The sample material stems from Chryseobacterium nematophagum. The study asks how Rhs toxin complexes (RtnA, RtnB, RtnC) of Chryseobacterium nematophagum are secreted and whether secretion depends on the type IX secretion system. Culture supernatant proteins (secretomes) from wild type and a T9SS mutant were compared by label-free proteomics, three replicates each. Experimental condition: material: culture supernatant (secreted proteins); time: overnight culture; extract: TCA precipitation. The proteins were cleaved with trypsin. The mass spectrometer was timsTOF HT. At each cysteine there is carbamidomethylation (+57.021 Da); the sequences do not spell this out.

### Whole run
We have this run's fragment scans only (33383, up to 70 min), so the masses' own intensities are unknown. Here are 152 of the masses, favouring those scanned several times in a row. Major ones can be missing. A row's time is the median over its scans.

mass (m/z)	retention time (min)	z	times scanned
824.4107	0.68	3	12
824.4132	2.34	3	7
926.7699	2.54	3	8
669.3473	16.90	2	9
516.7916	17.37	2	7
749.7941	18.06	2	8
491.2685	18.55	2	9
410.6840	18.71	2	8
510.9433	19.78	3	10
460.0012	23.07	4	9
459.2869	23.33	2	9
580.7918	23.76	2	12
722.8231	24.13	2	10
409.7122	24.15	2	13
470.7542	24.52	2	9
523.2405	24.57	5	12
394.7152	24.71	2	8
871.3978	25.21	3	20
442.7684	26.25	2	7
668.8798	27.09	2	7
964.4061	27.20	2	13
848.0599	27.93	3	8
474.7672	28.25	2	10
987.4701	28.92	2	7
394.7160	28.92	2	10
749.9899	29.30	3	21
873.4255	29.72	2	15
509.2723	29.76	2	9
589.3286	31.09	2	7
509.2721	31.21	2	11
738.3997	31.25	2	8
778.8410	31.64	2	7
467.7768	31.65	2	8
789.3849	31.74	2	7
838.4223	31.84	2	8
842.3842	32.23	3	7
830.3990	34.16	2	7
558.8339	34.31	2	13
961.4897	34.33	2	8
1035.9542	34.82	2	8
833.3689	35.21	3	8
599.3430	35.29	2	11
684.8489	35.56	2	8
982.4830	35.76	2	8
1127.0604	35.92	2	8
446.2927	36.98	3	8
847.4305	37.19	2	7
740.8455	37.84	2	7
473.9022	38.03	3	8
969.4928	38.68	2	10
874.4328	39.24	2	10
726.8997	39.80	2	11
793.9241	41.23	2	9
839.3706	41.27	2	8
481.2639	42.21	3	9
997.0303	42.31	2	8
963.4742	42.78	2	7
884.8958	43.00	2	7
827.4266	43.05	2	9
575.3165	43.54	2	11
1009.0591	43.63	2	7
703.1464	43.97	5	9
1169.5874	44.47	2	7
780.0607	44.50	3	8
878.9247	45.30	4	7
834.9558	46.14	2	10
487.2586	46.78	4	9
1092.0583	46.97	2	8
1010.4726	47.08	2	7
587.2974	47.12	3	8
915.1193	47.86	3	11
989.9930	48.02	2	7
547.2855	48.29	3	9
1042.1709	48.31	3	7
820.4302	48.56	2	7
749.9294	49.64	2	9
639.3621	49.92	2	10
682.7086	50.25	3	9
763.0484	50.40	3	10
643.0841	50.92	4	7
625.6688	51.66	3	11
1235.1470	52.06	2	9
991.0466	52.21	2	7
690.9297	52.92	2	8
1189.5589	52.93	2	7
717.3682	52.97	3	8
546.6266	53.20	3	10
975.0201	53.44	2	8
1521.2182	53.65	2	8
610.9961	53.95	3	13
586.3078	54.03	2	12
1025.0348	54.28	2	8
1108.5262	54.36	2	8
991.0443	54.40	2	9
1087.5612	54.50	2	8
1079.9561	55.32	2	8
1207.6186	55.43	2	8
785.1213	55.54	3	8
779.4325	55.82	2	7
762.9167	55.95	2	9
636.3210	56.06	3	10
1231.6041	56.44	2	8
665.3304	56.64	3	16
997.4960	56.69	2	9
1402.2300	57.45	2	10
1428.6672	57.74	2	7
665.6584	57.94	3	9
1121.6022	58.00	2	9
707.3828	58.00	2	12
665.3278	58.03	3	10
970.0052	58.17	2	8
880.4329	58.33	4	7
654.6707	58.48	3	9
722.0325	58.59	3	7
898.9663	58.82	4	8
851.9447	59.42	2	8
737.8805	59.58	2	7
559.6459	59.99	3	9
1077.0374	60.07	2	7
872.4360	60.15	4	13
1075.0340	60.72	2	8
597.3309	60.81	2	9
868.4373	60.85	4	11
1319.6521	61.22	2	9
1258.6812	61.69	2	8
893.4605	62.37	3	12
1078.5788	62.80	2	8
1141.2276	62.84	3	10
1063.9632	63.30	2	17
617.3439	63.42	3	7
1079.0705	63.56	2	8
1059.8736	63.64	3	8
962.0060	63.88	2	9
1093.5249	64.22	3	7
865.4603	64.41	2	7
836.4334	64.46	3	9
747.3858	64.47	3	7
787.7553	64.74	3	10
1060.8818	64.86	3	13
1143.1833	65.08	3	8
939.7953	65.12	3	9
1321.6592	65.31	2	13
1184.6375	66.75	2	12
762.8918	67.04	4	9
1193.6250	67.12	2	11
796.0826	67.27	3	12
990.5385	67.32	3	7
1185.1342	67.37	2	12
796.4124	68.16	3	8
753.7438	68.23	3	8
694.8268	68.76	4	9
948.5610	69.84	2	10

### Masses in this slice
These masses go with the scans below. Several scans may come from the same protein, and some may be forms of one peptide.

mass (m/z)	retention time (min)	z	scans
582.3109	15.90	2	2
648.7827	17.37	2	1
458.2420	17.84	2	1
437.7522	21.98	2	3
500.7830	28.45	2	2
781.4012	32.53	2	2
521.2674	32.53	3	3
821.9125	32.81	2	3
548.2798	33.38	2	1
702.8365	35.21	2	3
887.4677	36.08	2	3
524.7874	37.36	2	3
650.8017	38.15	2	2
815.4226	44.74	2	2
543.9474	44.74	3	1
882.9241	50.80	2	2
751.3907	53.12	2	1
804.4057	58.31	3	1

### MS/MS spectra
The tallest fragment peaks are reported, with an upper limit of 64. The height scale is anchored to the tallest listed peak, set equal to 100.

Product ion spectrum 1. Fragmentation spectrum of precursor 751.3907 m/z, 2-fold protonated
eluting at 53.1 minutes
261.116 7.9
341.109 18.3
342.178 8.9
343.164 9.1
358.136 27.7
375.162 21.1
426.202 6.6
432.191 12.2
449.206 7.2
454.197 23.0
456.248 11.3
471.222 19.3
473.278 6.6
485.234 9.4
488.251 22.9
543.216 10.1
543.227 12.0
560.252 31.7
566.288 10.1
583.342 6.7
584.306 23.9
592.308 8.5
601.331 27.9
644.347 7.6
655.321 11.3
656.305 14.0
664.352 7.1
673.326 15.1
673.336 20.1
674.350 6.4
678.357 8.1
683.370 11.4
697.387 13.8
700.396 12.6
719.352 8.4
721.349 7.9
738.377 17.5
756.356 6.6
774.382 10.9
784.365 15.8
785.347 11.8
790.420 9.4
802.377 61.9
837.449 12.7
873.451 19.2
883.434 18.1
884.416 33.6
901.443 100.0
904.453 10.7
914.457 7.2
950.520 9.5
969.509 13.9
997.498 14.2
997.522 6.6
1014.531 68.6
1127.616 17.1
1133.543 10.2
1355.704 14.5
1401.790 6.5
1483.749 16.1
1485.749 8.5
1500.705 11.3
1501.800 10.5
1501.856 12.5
Proposed peptide: M(ox)GLNQLEVILNNQ (0.99)
From: SRPBCC domain-containing protein (D1632_03070, A0A3M7LDZ8)
Interpreted peaks: 261.116 = y2; 342.178 = LNN internal; 358.136 = y3-17; 375.162 = y3; 432.191 = b4; 471.222 = y4-17; 485.234 = NQLE internal; 488.251 = y4; 543.227 = b5-17; 560.252 = b5; 584.306 = y5-17; 601.331 = y5; 655.321 = b6-18; 656.305 = b6-17; 673.336 = b6; 683.370 = y6-17; 700.396 = y6; 738.377 = b7-64; 774.382 = a7; 784.365 = b7-18; 785.347 = b7-17; 802.377 = b7; 837.449 = b8-64; 873.451 = a8; 883.434 = b8-18; 884.416 = b8-17; 901.443 = b8; 997.498 = b9-17; 1014.531 = b9; 1127.616 = b10; 1355.704 = b12

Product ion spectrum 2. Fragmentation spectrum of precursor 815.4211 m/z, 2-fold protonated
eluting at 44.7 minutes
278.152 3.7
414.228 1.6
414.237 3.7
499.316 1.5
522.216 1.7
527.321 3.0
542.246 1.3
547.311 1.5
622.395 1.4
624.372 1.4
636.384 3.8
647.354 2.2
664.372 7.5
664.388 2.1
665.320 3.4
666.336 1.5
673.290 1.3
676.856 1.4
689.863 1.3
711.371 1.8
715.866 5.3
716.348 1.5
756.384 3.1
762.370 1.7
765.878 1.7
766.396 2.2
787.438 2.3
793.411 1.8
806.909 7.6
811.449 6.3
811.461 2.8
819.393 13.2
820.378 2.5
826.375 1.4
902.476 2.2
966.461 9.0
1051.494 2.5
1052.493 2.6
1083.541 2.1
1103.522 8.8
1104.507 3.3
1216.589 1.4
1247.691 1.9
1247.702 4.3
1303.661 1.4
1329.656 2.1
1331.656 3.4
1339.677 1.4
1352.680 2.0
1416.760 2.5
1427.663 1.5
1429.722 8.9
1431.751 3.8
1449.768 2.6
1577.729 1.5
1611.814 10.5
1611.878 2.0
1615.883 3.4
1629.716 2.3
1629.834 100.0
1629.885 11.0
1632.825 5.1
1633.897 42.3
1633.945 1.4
Proposed peptide: VTVNIHFPTVEDMK (0.99)
From: SRPBCC domain-containing protein (D1632_03070, A0A3M7LDZ8)
Interpreted peaks: 278.152 = y2; 414.237 = b4; 522.216 = y4; 527.321 = b5; 542.246 = PTVED internal; 636.384 = a6; 647.354 = b6-17; 664.372 = b6; 673.290 = PTVEDM internal; 676.856 = b12^2+; 765.878 = y13^2+; 806.909 = precursor-17^2+; 811.449 = b7; 819.393 = y7; 966.461 = y8; 1103.522 = y9; 1216.589 = y10; 1352.680 = b12; 1429.722 = y12; 1629.834 = precursor

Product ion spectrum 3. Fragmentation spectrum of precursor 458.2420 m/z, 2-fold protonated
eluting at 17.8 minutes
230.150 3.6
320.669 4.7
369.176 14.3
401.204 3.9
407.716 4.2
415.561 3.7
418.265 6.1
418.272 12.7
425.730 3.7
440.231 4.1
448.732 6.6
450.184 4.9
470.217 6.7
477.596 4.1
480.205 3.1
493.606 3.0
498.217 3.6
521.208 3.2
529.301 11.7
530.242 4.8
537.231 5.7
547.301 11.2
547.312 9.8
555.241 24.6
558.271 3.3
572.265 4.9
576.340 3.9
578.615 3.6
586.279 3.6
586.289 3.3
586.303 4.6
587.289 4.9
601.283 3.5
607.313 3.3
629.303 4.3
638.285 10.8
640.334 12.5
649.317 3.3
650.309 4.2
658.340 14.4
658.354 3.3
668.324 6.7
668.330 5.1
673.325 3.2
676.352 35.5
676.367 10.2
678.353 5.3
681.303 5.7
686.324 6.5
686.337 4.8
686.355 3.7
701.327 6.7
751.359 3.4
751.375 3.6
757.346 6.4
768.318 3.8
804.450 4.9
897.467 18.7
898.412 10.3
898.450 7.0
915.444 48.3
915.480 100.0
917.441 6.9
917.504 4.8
Proposed peptide: (pyro)-QKEEGITK (0.99)
From: Aminomethyltransferase (gcvT, A0A3M7LE30)
Interpreted peaks: 230.150 = y2-18; 369.176 = b3; 401.204 = EGIT internal; 418.265 = y4; 480.205 = b4-18; 498.217 = b4; 529.301 = y5-18; 537.231 = b5-18; 547.312 = y5; 555.241 = b5; 640.334 = a6; 650.309 = b6-18; 658.340 = y6-18; 668.324 = b6; 676.352 = y6; 751.359 = b7-18; 804.450 = y7; 915.480 = precursor

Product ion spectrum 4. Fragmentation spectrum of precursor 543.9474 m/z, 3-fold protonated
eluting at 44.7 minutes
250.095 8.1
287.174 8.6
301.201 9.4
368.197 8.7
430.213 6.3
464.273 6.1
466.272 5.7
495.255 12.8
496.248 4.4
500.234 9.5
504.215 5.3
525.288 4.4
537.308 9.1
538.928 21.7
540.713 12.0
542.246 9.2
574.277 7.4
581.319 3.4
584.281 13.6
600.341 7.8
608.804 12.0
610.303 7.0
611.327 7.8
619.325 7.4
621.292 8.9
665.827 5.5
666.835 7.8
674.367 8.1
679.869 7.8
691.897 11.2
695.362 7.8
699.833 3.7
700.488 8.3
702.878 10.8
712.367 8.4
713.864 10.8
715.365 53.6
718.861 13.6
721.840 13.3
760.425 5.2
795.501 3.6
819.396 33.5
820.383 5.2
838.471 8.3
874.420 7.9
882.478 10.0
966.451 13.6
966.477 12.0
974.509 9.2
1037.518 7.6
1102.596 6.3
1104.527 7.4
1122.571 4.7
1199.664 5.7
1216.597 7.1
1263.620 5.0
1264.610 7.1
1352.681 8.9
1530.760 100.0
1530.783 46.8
Same neutral mass as scan 2, in a different charge state and at about the same time. The peaks in common include that scan's b12, y7, y8 and y10.
Proposed peptide: VTVNIHFPTVEDMK (0.99)
From: SRPBCC domain-containing protein (D1632_03070, A0A3M7LDZ8)
Interpreted peaks: 504.215 = y4-18; 542.246 = PTVED internal; 608.804 = y10^2+; 619.325 = b11^2+; 621.292 = y5; 665.827 = y11^2+; 715.365 = y12^2+; 819.396 = y7; 966.451 = y8; 1216.597 = y10; 1352.681 = b12; 1530.760 = y13

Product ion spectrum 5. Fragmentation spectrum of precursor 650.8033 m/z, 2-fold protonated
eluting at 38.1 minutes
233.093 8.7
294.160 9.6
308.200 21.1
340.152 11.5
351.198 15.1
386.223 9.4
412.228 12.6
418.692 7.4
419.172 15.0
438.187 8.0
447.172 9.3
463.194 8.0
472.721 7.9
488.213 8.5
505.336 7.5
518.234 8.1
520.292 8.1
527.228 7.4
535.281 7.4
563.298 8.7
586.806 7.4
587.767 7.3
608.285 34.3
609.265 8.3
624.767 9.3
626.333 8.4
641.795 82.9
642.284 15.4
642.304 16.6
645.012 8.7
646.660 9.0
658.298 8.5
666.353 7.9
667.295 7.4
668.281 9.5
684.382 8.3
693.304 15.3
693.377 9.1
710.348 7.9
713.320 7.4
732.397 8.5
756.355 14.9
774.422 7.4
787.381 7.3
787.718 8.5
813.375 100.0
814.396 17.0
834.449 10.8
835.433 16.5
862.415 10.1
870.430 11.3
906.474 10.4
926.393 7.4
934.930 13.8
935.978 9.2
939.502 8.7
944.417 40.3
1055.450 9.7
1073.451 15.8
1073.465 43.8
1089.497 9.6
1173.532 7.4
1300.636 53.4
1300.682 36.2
Proposed peptide: QVEMGFEEGFK (0.99)
From: SRPBCC domain-containing protein (D1632_03070, A0A3M7LDZ8)
Interpreted peaks: 340.152 = b3-17; 351.198 = y3; 472.721 = y8^2+; 488.213 = b4; 527.228 = b5-18; 641.795 = precursor-18^2+; 642.284 = precursor-17^2+; 756.355 = y6; 813.375 = y7; 926.393 = y8-18; 944.417 = y8; 1055.450 = y9-18; 1073.465 = y9

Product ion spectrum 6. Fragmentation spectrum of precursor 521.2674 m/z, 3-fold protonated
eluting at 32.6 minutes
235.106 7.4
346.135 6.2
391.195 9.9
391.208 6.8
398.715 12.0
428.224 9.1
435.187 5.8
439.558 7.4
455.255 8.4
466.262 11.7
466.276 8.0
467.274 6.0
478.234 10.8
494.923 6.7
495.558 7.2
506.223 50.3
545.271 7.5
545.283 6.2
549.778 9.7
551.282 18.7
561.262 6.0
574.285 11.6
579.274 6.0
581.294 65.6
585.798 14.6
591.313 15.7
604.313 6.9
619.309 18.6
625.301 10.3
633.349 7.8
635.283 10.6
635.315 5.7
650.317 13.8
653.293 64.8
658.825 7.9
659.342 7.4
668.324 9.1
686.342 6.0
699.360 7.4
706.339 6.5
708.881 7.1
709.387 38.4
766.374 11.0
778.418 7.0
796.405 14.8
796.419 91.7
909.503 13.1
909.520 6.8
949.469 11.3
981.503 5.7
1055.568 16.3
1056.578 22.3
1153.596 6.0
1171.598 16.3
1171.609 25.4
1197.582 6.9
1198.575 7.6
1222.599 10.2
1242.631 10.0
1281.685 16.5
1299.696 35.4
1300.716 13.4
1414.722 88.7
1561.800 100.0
Proposed peptide: FDKDFISKDTFAK (0.99)
From: Aminomethyltransferase (gcvT, A0A3M7LE30)
Interpreted peaks: 235.106 = a2; 391.195 = b3; 398.715 = y7^2+; 435.187 = DTFA internal; 455.255 = y8^2+; 466.262 = y4; 506.223 = b4; 581.294 = y5; 625.301 = a5; 635.283 = b5-18; 653.293 = b5; 709.387 = y6; 766.374 = b6; 796.419 = y7; 909.503 = y8; 981.503 = b8; 1056.578 = y9; 1153.596 = y10-18; 1171.598 = y10; 1197.582 = b10; 1198.575 = b10 13C; 1281.685 = y11-18; 1299.696 = y11; 1414.722 = y12

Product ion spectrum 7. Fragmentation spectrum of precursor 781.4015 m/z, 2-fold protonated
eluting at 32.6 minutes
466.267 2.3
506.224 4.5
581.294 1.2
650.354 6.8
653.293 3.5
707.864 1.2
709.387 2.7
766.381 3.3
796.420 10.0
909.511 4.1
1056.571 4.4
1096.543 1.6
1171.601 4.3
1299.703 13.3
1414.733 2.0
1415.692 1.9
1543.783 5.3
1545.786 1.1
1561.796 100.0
Same neutral mass as scan 6, at another charge and at about the same time. Shared peaks include scan 6's y5, y6, y7, y8, y9, y10, y11 and y12.
Proposed peptide: FDKDFISKDTFAK (0.99)
From: Aminomethyltransferase (gcvT, A0A3M7LE30)
Interpreted peaks: 466.267 = y4; 506.224 = b4; 581.294 = y5; 650.354 = y11^2+; 653.293 = b5; 707.864 = y12^2+; 709.387 = y6; 766.381 = b6; 796.420 = y7; 909.511 = y8; 1056.571 = y9; 1096.543 = b9; 1171.601 = y10; 1299.703 = y11; 1414.733 = y12; 1415.692 = b12; 1561.796 = precursor

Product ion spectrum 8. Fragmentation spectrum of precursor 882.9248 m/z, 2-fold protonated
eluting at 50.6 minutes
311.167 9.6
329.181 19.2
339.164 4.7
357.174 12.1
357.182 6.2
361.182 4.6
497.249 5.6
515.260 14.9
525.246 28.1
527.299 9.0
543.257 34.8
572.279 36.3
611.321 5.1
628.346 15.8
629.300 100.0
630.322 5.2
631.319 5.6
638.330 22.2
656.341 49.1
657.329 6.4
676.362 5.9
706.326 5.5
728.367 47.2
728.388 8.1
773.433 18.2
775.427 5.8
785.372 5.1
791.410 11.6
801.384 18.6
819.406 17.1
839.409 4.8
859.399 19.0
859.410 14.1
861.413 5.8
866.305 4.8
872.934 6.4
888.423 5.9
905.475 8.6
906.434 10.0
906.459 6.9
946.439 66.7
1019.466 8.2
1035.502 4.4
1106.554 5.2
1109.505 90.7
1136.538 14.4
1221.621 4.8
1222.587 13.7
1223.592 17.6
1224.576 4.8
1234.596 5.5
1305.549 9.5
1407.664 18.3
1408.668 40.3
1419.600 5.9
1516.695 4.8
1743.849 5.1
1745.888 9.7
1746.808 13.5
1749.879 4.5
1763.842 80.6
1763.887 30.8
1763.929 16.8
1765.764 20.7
Proposed peptide: EGGIWLYSMVGPNGER (0.99)
From: SRPBCC domain-containing protein (D1632_03070, A0A3M7LDZ8)
Interpreted peaks: 329.181 = a4; 339.164 = b4-18; 357.174 = b4; 361.182 = y3; 515.260 = a5; 525.246 = b5-18; 543.257 = b5; 572.279 = y5; 628.346 = a6; 629.300 = y6; 638.330 = b6-18; 656.341 = b6; 728.367 = y7; 791.410 = a7; 801.384 = b7-18; 819.406 = b7; 859.410 = y8; 888.423 = b8-18; 906.434 = b8; 946.439 = y9; 1019.466 = b9-18; 1109.505 = y10; 1136.538 = b10; 1222.587 = y11; 1223.592 = y11 13C; 1408.668 = y12

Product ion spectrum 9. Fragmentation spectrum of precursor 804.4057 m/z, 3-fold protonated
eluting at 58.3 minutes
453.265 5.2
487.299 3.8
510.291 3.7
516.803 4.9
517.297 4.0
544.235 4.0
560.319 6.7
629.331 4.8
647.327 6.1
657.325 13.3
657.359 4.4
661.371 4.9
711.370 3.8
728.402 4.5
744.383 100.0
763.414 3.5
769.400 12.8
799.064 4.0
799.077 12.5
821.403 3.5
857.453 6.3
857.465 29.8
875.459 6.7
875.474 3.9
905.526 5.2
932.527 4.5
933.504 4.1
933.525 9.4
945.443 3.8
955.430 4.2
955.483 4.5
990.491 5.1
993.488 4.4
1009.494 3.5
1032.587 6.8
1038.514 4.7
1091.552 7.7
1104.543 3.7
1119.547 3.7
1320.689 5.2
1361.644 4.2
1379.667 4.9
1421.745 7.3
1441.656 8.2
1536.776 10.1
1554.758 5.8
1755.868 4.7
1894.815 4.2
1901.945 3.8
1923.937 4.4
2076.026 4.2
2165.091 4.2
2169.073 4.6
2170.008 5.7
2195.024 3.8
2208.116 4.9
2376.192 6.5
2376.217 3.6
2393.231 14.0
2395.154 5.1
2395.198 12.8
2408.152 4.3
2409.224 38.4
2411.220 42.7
Proposed peptide: LWDEIINAGENEGIIPCGLAAR (0.90)
From: Aminomethyltransferase (gcvT, A0A3M7LE30)
Interpreted peaks: 487.299 = y5; 544.235 = b4; 629.331 = a5; 647.327 = y6; 657.325 = b5; 744.383 = y7; 821.403 = y16^2+; 857.465 = y8; 955.483 = b8; 990.491 = y19-17^2+; 1441.656 = b13; 1554.758 = b14

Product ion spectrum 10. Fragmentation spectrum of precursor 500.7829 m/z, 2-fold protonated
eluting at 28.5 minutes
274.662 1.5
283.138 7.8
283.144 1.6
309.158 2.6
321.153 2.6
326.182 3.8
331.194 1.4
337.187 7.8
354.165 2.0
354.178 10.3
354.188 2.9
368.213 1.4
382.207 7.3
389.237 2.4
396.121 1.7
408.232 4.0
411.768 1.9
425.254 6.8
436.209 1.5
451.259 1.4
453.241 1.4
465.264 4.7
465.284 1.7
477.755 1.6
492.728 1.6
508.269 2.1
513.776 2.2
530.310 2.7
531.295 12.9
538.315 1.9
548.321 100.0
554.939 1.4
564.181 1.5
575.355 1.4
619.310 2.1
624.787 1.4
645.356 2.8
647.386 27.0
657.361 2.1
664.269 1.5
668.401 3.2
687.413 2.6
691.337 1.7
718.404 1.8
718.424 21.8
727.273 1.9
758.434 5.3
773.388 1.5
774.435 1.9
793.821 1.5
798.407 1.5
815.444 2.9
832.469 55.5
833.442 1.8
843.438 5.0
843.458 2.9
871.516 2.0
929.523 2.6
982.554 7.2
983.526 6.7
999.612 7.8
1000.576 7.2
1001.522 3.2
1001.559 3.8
Proposed peptide: APNAVPIYR (0.99)
From: MACPF domain-containing protein (D1632_02700, A0A3M7LDU7)
Interpreted peaks: 274.662 = y4^2+; 283.138 = b3; 321.153 = y2-17; 326.182 = a4; 354.178 = b4; 382.207 = PNAV internal; 451.259 = y3; 453.241 = b5; 465.264 = y8^2+; 530.310 = y4-18; 531.295 = y4-17; 548.321 = y4; 647.386 = y5; 718.424 = y6; 815.444 = y7-17; 832.469 = y7; 929.523 = y8

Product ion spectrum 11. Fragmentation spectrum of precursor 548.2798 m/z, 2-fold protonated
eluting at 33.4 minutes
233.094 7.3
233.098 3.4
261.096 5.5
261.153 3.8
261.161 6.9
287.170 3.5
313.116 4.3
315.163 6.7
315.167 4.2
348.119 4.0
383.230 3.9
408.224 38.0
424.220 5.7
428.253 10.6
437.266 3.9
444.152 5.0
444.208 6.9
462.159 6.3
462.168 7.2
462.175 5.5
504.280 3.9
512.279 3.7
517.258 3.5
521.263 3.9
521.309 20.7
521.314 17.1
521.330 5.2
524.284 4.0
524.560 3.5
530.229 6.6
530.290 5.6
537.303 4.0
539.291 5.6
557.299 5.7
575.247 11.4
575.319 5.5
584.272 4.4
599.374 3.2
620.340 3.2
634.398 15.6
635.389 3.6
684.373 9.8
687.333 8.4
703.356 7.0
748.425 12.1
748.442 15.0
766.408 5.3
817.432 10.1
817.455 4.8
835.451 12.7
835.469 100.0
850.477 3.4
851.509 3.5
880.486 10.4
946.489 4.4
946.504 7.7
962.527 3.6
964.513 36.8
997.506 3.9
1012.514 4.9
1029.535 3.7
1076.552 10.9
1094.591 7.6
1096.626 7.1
Proposed peptide: MESNIIFNK (0.99)
From: SRPBCC domain-containing protein (D1632_03070, A0A3M7LDZ8)
Interpreted peaks: 233.094 = a2; 261.153 = y2; 261.161 = y4^2+; 315.167 = SNI internal; 348.119 = b3; 408.224 = y3; 428.253 = SNII internal; 444.152 = b4-18; 444.208 = ESNI internal; 462.168 = b4; 504.280 = y4-17; 521.309 = y4; 575.247 = b5; 634.398 = y5; 748.442 = y6; 817.455 = y7-18; 835.469 = y7; 946.504 = y8-18; 964.513 = y8

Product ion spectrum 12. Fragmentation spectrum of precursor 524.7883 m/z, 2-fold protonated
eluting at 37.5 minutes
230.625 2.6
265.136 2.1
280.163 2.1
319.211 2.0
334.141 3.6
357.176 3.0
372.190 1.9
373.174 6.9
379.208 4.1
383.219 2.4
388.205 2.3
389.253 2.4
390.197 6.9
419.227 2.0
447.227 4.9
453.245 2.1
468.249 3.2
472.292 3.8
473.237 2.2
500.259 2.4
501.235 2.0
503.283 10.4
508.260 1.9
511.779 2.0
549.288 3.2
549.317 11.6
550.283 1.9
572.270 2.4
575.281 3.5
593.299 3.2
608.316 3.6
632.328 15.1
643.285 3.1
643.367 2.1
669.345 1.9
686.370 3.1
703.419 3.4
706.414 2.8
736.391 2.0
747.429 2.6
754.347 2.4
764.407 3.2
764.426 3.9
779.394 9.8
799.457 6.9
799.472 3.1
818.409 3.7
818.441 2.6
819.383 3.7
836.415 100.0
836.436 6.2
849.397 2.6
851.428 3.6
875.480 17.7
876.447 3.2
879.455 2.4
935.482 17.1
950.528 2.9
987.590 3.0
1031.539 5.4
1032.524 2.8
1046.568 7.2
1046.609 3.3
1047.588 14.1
Proposed peptide: LVGFELQDK (0.99)
From: Aminomethyltransferase (gcvT, A0A3M7LE30)
Interpreted peaks: 334.141 = GFE internal; 357.176 = LQD internal; 372.190 = y3-18; 373.174 = y3-17; 390.197 = y3; 447.227 = GFEL internal; 468.249 = y8^2+; 503.283 = y4; 632.328 = y5; 779.394 = y6; 818.409 = y7-18; 819.383 = y7-17; 836.415 = y7; 935.482 = y8

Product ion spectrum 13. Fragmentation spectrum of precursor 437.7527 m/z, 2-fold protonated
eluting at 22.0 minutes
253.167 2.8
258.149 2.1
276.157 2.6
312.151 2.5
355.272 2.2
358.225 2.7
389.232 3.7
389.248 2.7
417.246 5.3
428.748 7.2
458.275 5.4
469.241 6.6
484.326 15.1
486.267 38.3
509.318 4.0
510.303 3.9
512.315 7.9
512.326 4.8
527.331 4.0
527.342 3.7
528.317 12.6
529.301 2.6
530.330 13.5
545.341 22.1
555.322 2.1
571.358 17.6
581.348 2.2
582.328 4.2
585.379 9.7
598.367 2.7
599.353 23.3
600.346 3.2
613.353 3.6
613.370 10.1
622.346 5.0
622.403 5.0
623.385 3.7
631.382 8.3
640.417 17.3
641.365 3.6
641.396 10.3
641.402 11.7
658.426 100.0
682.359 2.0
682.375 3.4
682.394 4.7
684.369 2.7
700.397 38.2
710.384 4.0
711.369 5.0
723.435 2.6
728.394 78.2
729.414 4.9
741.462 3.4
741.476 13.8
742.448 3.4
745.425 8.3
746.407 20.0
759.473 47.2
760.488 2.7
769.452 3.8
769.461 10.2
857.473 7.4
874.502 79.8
Proposed peptide: DTLRLEK (0.99)
From: Aminomethyltransferase (gcvT, A0A3M7LE30)
Interpreted peaks: 276.157 = y2; 428.748 = precursor-18^2+; 458.275 = a4; 469.241 = b4-17; 484.326 = TLRL internal; 486.267 = b4; 527.331 = y4-18; 528.317 = y4-17; 545.341 = y4; 571.358 = a5; 582.328 = b5-17; 599.353 = b5; 640.417 = y5-18; 641.396 = y5-17; 658.426 = y5; 700.397 = a6; 710.384 = b6-18; 711.369 = b6-17; 728.394 = b6; 741.462 = y6-18; 742.448 = y6-17; 759.473 = y6; 874.502 = precursor

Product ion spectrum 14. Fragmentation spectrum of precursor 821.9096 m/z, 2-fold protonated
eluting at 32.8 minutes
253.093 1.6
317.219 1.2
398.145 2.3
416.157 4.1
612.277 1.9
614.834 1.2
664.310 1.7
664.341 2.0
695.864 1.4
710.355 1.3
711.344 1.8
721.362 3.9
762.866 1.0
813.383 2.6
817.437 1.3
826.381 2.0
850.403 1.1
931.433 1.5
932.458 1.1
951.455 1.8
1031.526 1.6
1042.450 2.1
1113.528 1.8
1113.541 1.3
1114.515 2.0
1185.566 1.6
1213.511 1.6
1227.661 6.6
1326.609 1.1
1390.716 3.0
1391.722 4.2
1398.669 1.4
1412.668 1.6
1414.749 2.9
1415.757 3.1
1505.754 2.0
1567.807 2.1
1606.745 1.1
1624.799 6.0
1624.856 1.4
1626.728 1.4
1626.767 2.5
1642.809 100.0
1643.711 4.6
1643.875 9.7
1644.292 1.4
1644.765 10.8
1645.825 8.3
Proposed peptide: HDYPVVDSEGNIIGK (0.99)
From: Aminomethyltransferase (gcvT, A0A3M7LE30)
Interpreted peaks: 253.093 = b2; 317.219 = y3; 398.145 = b3-18; 416.157 = b3; 612.277 = b5; 695.864 = y13^2+; 711.344 = b6; 813.383 = precursor-17^2+; 817.437 = y8; 826.381 = b7; 932.458 = y9; 1031.526 = y10; 1042.450 = b9; 1213.511 = b11; 1227.661 = y12; 1326.609 = b12; 1390.716 = y13; 1391.722 = y13 13C; 1505.754 = y14; 1642.809 = precursor

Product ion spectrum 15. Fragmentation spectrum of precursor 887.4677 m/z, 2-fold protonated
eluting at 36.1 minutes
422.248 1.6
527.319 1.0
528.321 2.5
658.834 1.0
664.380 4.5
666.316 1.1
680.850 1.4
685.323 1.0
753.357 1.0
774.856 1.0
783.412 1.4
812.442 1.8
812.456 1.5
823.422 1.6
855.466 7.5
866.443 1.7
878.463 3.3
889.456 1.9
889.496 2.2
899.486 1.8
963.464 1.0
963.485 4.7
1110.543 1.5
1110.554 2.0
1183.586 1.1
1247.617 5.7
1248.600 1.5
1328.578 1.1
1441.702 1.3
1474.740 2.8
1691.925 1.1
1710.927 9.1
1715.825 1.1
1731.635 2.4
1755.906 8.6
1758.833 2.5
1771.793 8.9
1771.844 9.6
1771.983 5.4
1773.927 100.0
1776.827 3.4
Compared with scan 2, the neutral mass is about 144.09 Da heavier. The peaks in common include that scan's b5 and b6. Moved by the same mass: scan 2's y2 to 422.248 (y3 here), y4 to 666.316 (y5 here), y7 to 963.485 (y8 here), y8 to 1110.554 (y9 here), y9 to 1247.617 (y10 here).
Proposed peptide: VTVNIHFPTVEDM(ox)KK (0.90)
From: SRPBCC domain-containing protein (D1632_03070, A0A3M7LDZ8)
Interpreted peaks: 422.248 = y3; 527.319 = b5; 664.380 = b6; 666.316 = y5; 680.850 = y11^2+; 855.466 = precursor-64^2+; 866.443 = y7; 878.463 = precursor-18^2+; 899.486 = y8-64; 963.485 = y8; 1110.554 = y9; 1247.617 = y10; 1474.740 = y12; 1773.927 = precursor

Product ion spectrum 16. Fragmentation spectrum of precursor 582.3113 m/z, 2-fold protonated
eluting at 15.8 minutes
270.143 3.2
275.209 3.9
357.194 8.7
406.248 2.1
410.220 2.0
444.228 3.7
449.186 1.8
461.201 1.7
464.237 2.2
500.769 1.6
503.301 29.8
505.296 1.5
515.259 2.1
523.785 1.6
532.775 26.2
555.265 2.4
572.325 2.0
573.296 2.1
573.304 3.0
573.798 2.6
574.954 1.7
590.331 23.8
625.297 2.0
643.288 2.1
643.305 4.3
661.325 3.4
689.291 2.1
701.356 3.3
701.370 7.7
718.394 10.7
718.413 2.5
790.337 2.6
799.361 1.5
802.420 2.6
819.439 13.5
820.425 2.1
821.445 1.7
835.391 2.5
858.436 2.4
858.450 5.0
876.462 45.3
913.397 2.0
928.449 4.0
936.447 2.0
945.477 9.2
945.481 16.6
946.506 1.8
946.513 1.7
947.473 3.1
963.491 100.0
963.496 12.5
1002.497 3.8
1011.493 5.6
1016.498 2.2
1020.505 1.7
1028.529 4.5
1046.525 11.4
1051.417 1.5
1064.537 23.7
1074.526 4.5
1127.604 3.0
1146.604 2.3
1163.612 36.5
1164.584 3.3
Proposed peptide: VTSGTQSPMKK (0.99)
From: Aminomethyltransferase (gcvT, A0A3M7LE30)
Interpreted peaks: 270.143 = b3-18; 275.209 = y2; 357.194 = PMK internal; 406.248 = y3; 410.220 = y7^2+; 444.228 = SPMK internal; 503.301 = y4; 532.775 = y10^2+; 572.325 = y5-18; 573.304 = precursor-18^2+; 573.798 = precursor-17^2+; 590.331 = y5; 643.305 = b7-18; 661.325 = b7; 701.370 = y6-17; 718.394 = y6; 802.420 = y7-17; 819.439 = y7; 858.450 = y8-18; 876.462 = y8; 945.481 = y9-18; 963.491 = y9; 1046.525 = y10-18; 1064.537 = y10; 1163.612 = precursor

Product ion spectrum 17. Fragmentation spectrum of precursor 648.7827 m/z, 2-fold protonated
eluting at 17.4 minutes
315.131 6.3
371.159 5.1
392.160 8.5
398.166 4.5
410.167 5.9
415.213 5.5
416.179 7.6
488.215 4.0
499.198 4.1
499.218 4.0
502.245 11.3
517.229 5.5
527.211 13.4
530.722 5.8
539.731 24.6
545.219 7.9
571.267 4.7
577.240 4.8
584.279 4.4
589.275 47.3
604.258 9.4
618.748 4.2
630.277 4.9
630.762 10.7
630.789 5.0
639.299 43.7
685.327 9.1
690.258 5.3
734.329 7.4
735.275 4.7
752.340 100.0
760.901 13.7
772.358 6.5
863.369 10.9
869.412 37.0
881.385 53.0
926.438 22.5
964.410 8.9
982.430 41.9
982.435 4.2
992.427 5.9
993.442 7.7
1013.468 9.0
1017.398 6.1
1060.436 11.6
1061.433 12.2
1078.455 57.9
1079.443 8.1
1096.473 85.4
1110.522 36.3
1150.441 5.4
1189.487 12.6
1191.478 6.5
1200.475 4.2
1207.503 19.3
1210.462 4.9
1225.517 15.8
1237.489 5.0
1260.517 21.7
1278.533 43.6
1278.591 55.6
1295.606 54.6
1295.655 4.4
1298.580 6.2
Proposed peptide: AENTEYSSMHK (0.99)
From: MACPF domain-containing protein (D1632_02700, A0A3M7LDU7)
Interpreted peaks: 315.131 = b3; 398.166 = b4-18; 415.213 = y3; 416.179 = b4; 502.245 = y4; 517.229 = a5; 527.211 = b5-18; 539.731 = y9-18^2+; 545.219 = b5; 571.267 = y5-18; 589.275 = y5; 604.258 = y10-18^2+; 734.329 = y6-18; 752.340 = y6; 863.369 = y7-18; 881.385 = y7; 964.410 = y8-18; 982.430 = y8; 1078.455 = y9-18; 1079.443 = y9-17; 1096.473 = y9; 1150.441 = b10; 1207.503 = y10-18; 1225.517 = y10

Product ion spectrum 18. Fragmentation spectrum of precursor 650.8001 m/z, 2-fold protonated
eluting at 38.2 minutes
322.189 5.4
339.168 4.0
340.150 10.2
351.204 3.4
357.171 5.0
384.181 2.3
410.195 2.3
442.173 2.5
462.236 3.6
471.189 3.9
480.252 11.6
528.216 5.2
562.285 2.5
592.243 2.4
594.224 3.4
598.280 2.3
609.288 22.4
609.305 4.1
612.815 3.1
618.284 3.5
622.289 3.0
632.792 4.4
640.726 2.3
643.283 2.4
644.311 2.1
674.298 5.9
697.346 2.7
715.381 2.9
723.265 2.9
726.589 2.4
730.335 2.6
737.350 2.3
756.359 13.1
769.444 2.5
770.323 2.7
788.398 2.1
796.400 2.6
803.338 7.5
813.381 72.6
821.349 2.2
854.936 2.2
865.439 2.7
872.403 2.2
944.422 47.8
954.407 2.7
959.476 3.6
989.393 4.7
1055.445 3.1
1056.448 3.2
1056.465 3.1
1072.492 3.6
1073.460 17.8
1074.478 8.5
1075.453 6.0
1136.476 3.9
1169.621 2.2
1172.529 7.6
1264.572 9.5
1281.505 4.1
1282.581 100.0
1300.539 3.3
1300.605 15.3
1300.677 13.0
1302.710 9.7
The same precursor as scan 5 and at about the same time. The peaks in common include that scan's y3, y6, y7, y8 and y9.
Proposed peptide: QVEMGFEEGFK (0.99)
From: SRPBCC domain-containing protein (D1632_03070, A0A3M7LDZ8)
Interpreted peaks: 339.168 = b3-18; 340.150 = b3-17; 351.204 = y3; 357.171 = b3; 462.236 = y4-18; 471.189 = b4-17; 480.252 = y4; 528.216 = b5-17; 609.288 = y5; 674.298 = b6-18; 756.359 = y6; 803.338 = b7-18; 813.381 = y7; 821.349 = b7; 944.422 = y8; 989.393 = b9-18; 1055.445 = y9-18; 1056.448 = y9-17; 1073.460 = y9; 1136.476 = b10-18; 1172.529 = y10

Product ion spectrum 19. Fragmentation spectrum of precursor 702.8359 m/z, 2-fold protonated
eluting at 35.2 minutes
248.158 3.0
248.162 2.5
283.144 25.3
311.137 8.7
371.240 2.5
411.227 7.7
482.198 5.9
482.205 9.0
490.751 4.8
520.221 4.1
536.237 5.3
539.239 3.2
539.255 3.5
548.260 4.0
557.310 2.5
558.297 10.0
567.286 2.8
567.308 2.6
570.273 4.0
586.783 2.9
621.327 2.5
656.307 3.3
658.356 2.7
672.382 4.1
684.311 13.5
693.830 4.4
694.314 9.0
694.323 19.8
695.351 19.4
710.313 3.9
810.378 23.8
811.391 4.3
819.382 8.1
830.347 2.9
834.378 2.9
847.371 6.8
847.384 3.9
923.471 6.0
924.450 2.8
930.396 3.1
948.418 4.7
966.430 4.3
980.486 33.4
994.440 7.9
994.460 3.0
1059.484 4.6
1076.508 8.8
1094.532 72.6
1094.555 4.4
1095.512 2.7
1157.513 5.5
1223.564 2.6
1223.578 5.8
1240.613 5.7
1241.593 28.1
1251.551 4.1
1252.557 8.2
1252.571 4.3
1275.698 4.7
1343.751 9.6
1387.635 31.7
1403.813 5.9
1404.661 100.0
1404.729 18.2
Proposed peptide: YFNGIDHFYTK (0.99)
From: MACPF domain-containing protein (D1632_02700, A0A3M7LDU7)
Interpreted peaks: 248.162 = y2; 283.144 = a2; 311.137 = b2; 411.227 = y3; 482.205 = b4; 490.751 = y8^2+; 539.255 = y9-17^2+; 558.297 = y4; 693.830 = precursor-18^2+; 694.323 = precursor-17^2+; 695.351 = y5; 710.313 = b6; 810.378 = y6; 819.382 = a7; 830.347 = b7-17; 847.371 = b7; 923.471 = y7; 980.486 = y8; 994.440 = b8; 1076.508 = y9-18; 1094.532 = y9; 1157.513 = b9; 1223.578 = y10-18; 1241.593 = y10; 1404.661 = precursor

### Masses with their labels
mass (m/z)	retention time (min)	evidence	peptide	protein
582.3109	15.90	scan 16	VTSGTQSPMKK	gcvT
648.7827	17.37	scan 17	AENTEYSSMHK	MACPF domain-containing protein (A0A3M7LDU7)
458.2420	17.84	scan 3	(pyro)-QKEEGITK	gcvT
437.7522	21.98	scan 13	DTLRLEK	gcvT
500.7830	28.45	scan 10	APNAVPIYR	MACPF domain-containing protein (A0A3M7LDU7)
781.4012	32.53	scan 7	FDKDFISKDTFAK	gcvT
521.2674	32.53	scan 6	FDKDFISKDTFAK	gcvT
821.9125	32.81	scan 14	HDYPVVDSEGNIIGK	gcvT
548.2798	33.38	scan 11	MESNIIFNK	SRPBCC domain-containing protein (A0A3M7LDZ8)
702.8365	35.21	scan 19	YFNGIDHFYTK	MACPF domain-containing protein (A0A3M7LDU7)
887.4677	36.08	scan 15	VTVNIHFPTVEDM(ox)KK	SRPBCC domain-containing protein (A0A3M7LDZ8)
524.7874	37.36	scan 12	LVGFELQDK	gcvT
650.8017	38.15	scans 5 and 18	QVEMGFEEGFK	SRPBCC domain-containing protein (A0A3M7LDZ8)
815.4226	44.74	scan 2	VTVNIHFPTVEDMK	SRPBCC domain-containing protein (A0A3M7LDZ8)
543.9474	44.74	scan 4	VTVNIHFPTVEDMK	SRPBCC domain-containing protein (A0A3M7LDZ8)
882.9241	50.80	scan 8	EGGIWLYSMVGPNGER	SRPBCC domain-containing protein (A0A3M7LDZ8)
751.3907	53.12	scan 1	M(ox)GLNQLEVILNNQ	SRPBCC domain-containing protein (A0A3M7LDZ8)
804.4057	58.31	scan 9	LWDEIINAGENEGIIPCGLAAR	gcvT

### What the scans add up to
- Scans 1, 2, 4, 5, 8, 11, 15 and 18: 6 peptides of SRPBCC domain-containing protein (D1632_03070, A0A3M7LDZ8). These scans cover residues 1-9, 59-74 and 125-163 of its 163 residues.
- Scans 3, 6, 7, 9, 12, 13, 14 and 16: 7 peptides of Aminomethyltransferase (gcvT, A0A3M7LE30). These scans cover residues 206-234, 260-280, 282-290 and 295-320 of its 358 residues.
- Scans 10, 17 and 19: 3 peptides of MACPF domain-containing protein (D1632_02700, A0A3M7LDU7). These scans cover residues 34-44 and 382-401 of its 460 residues.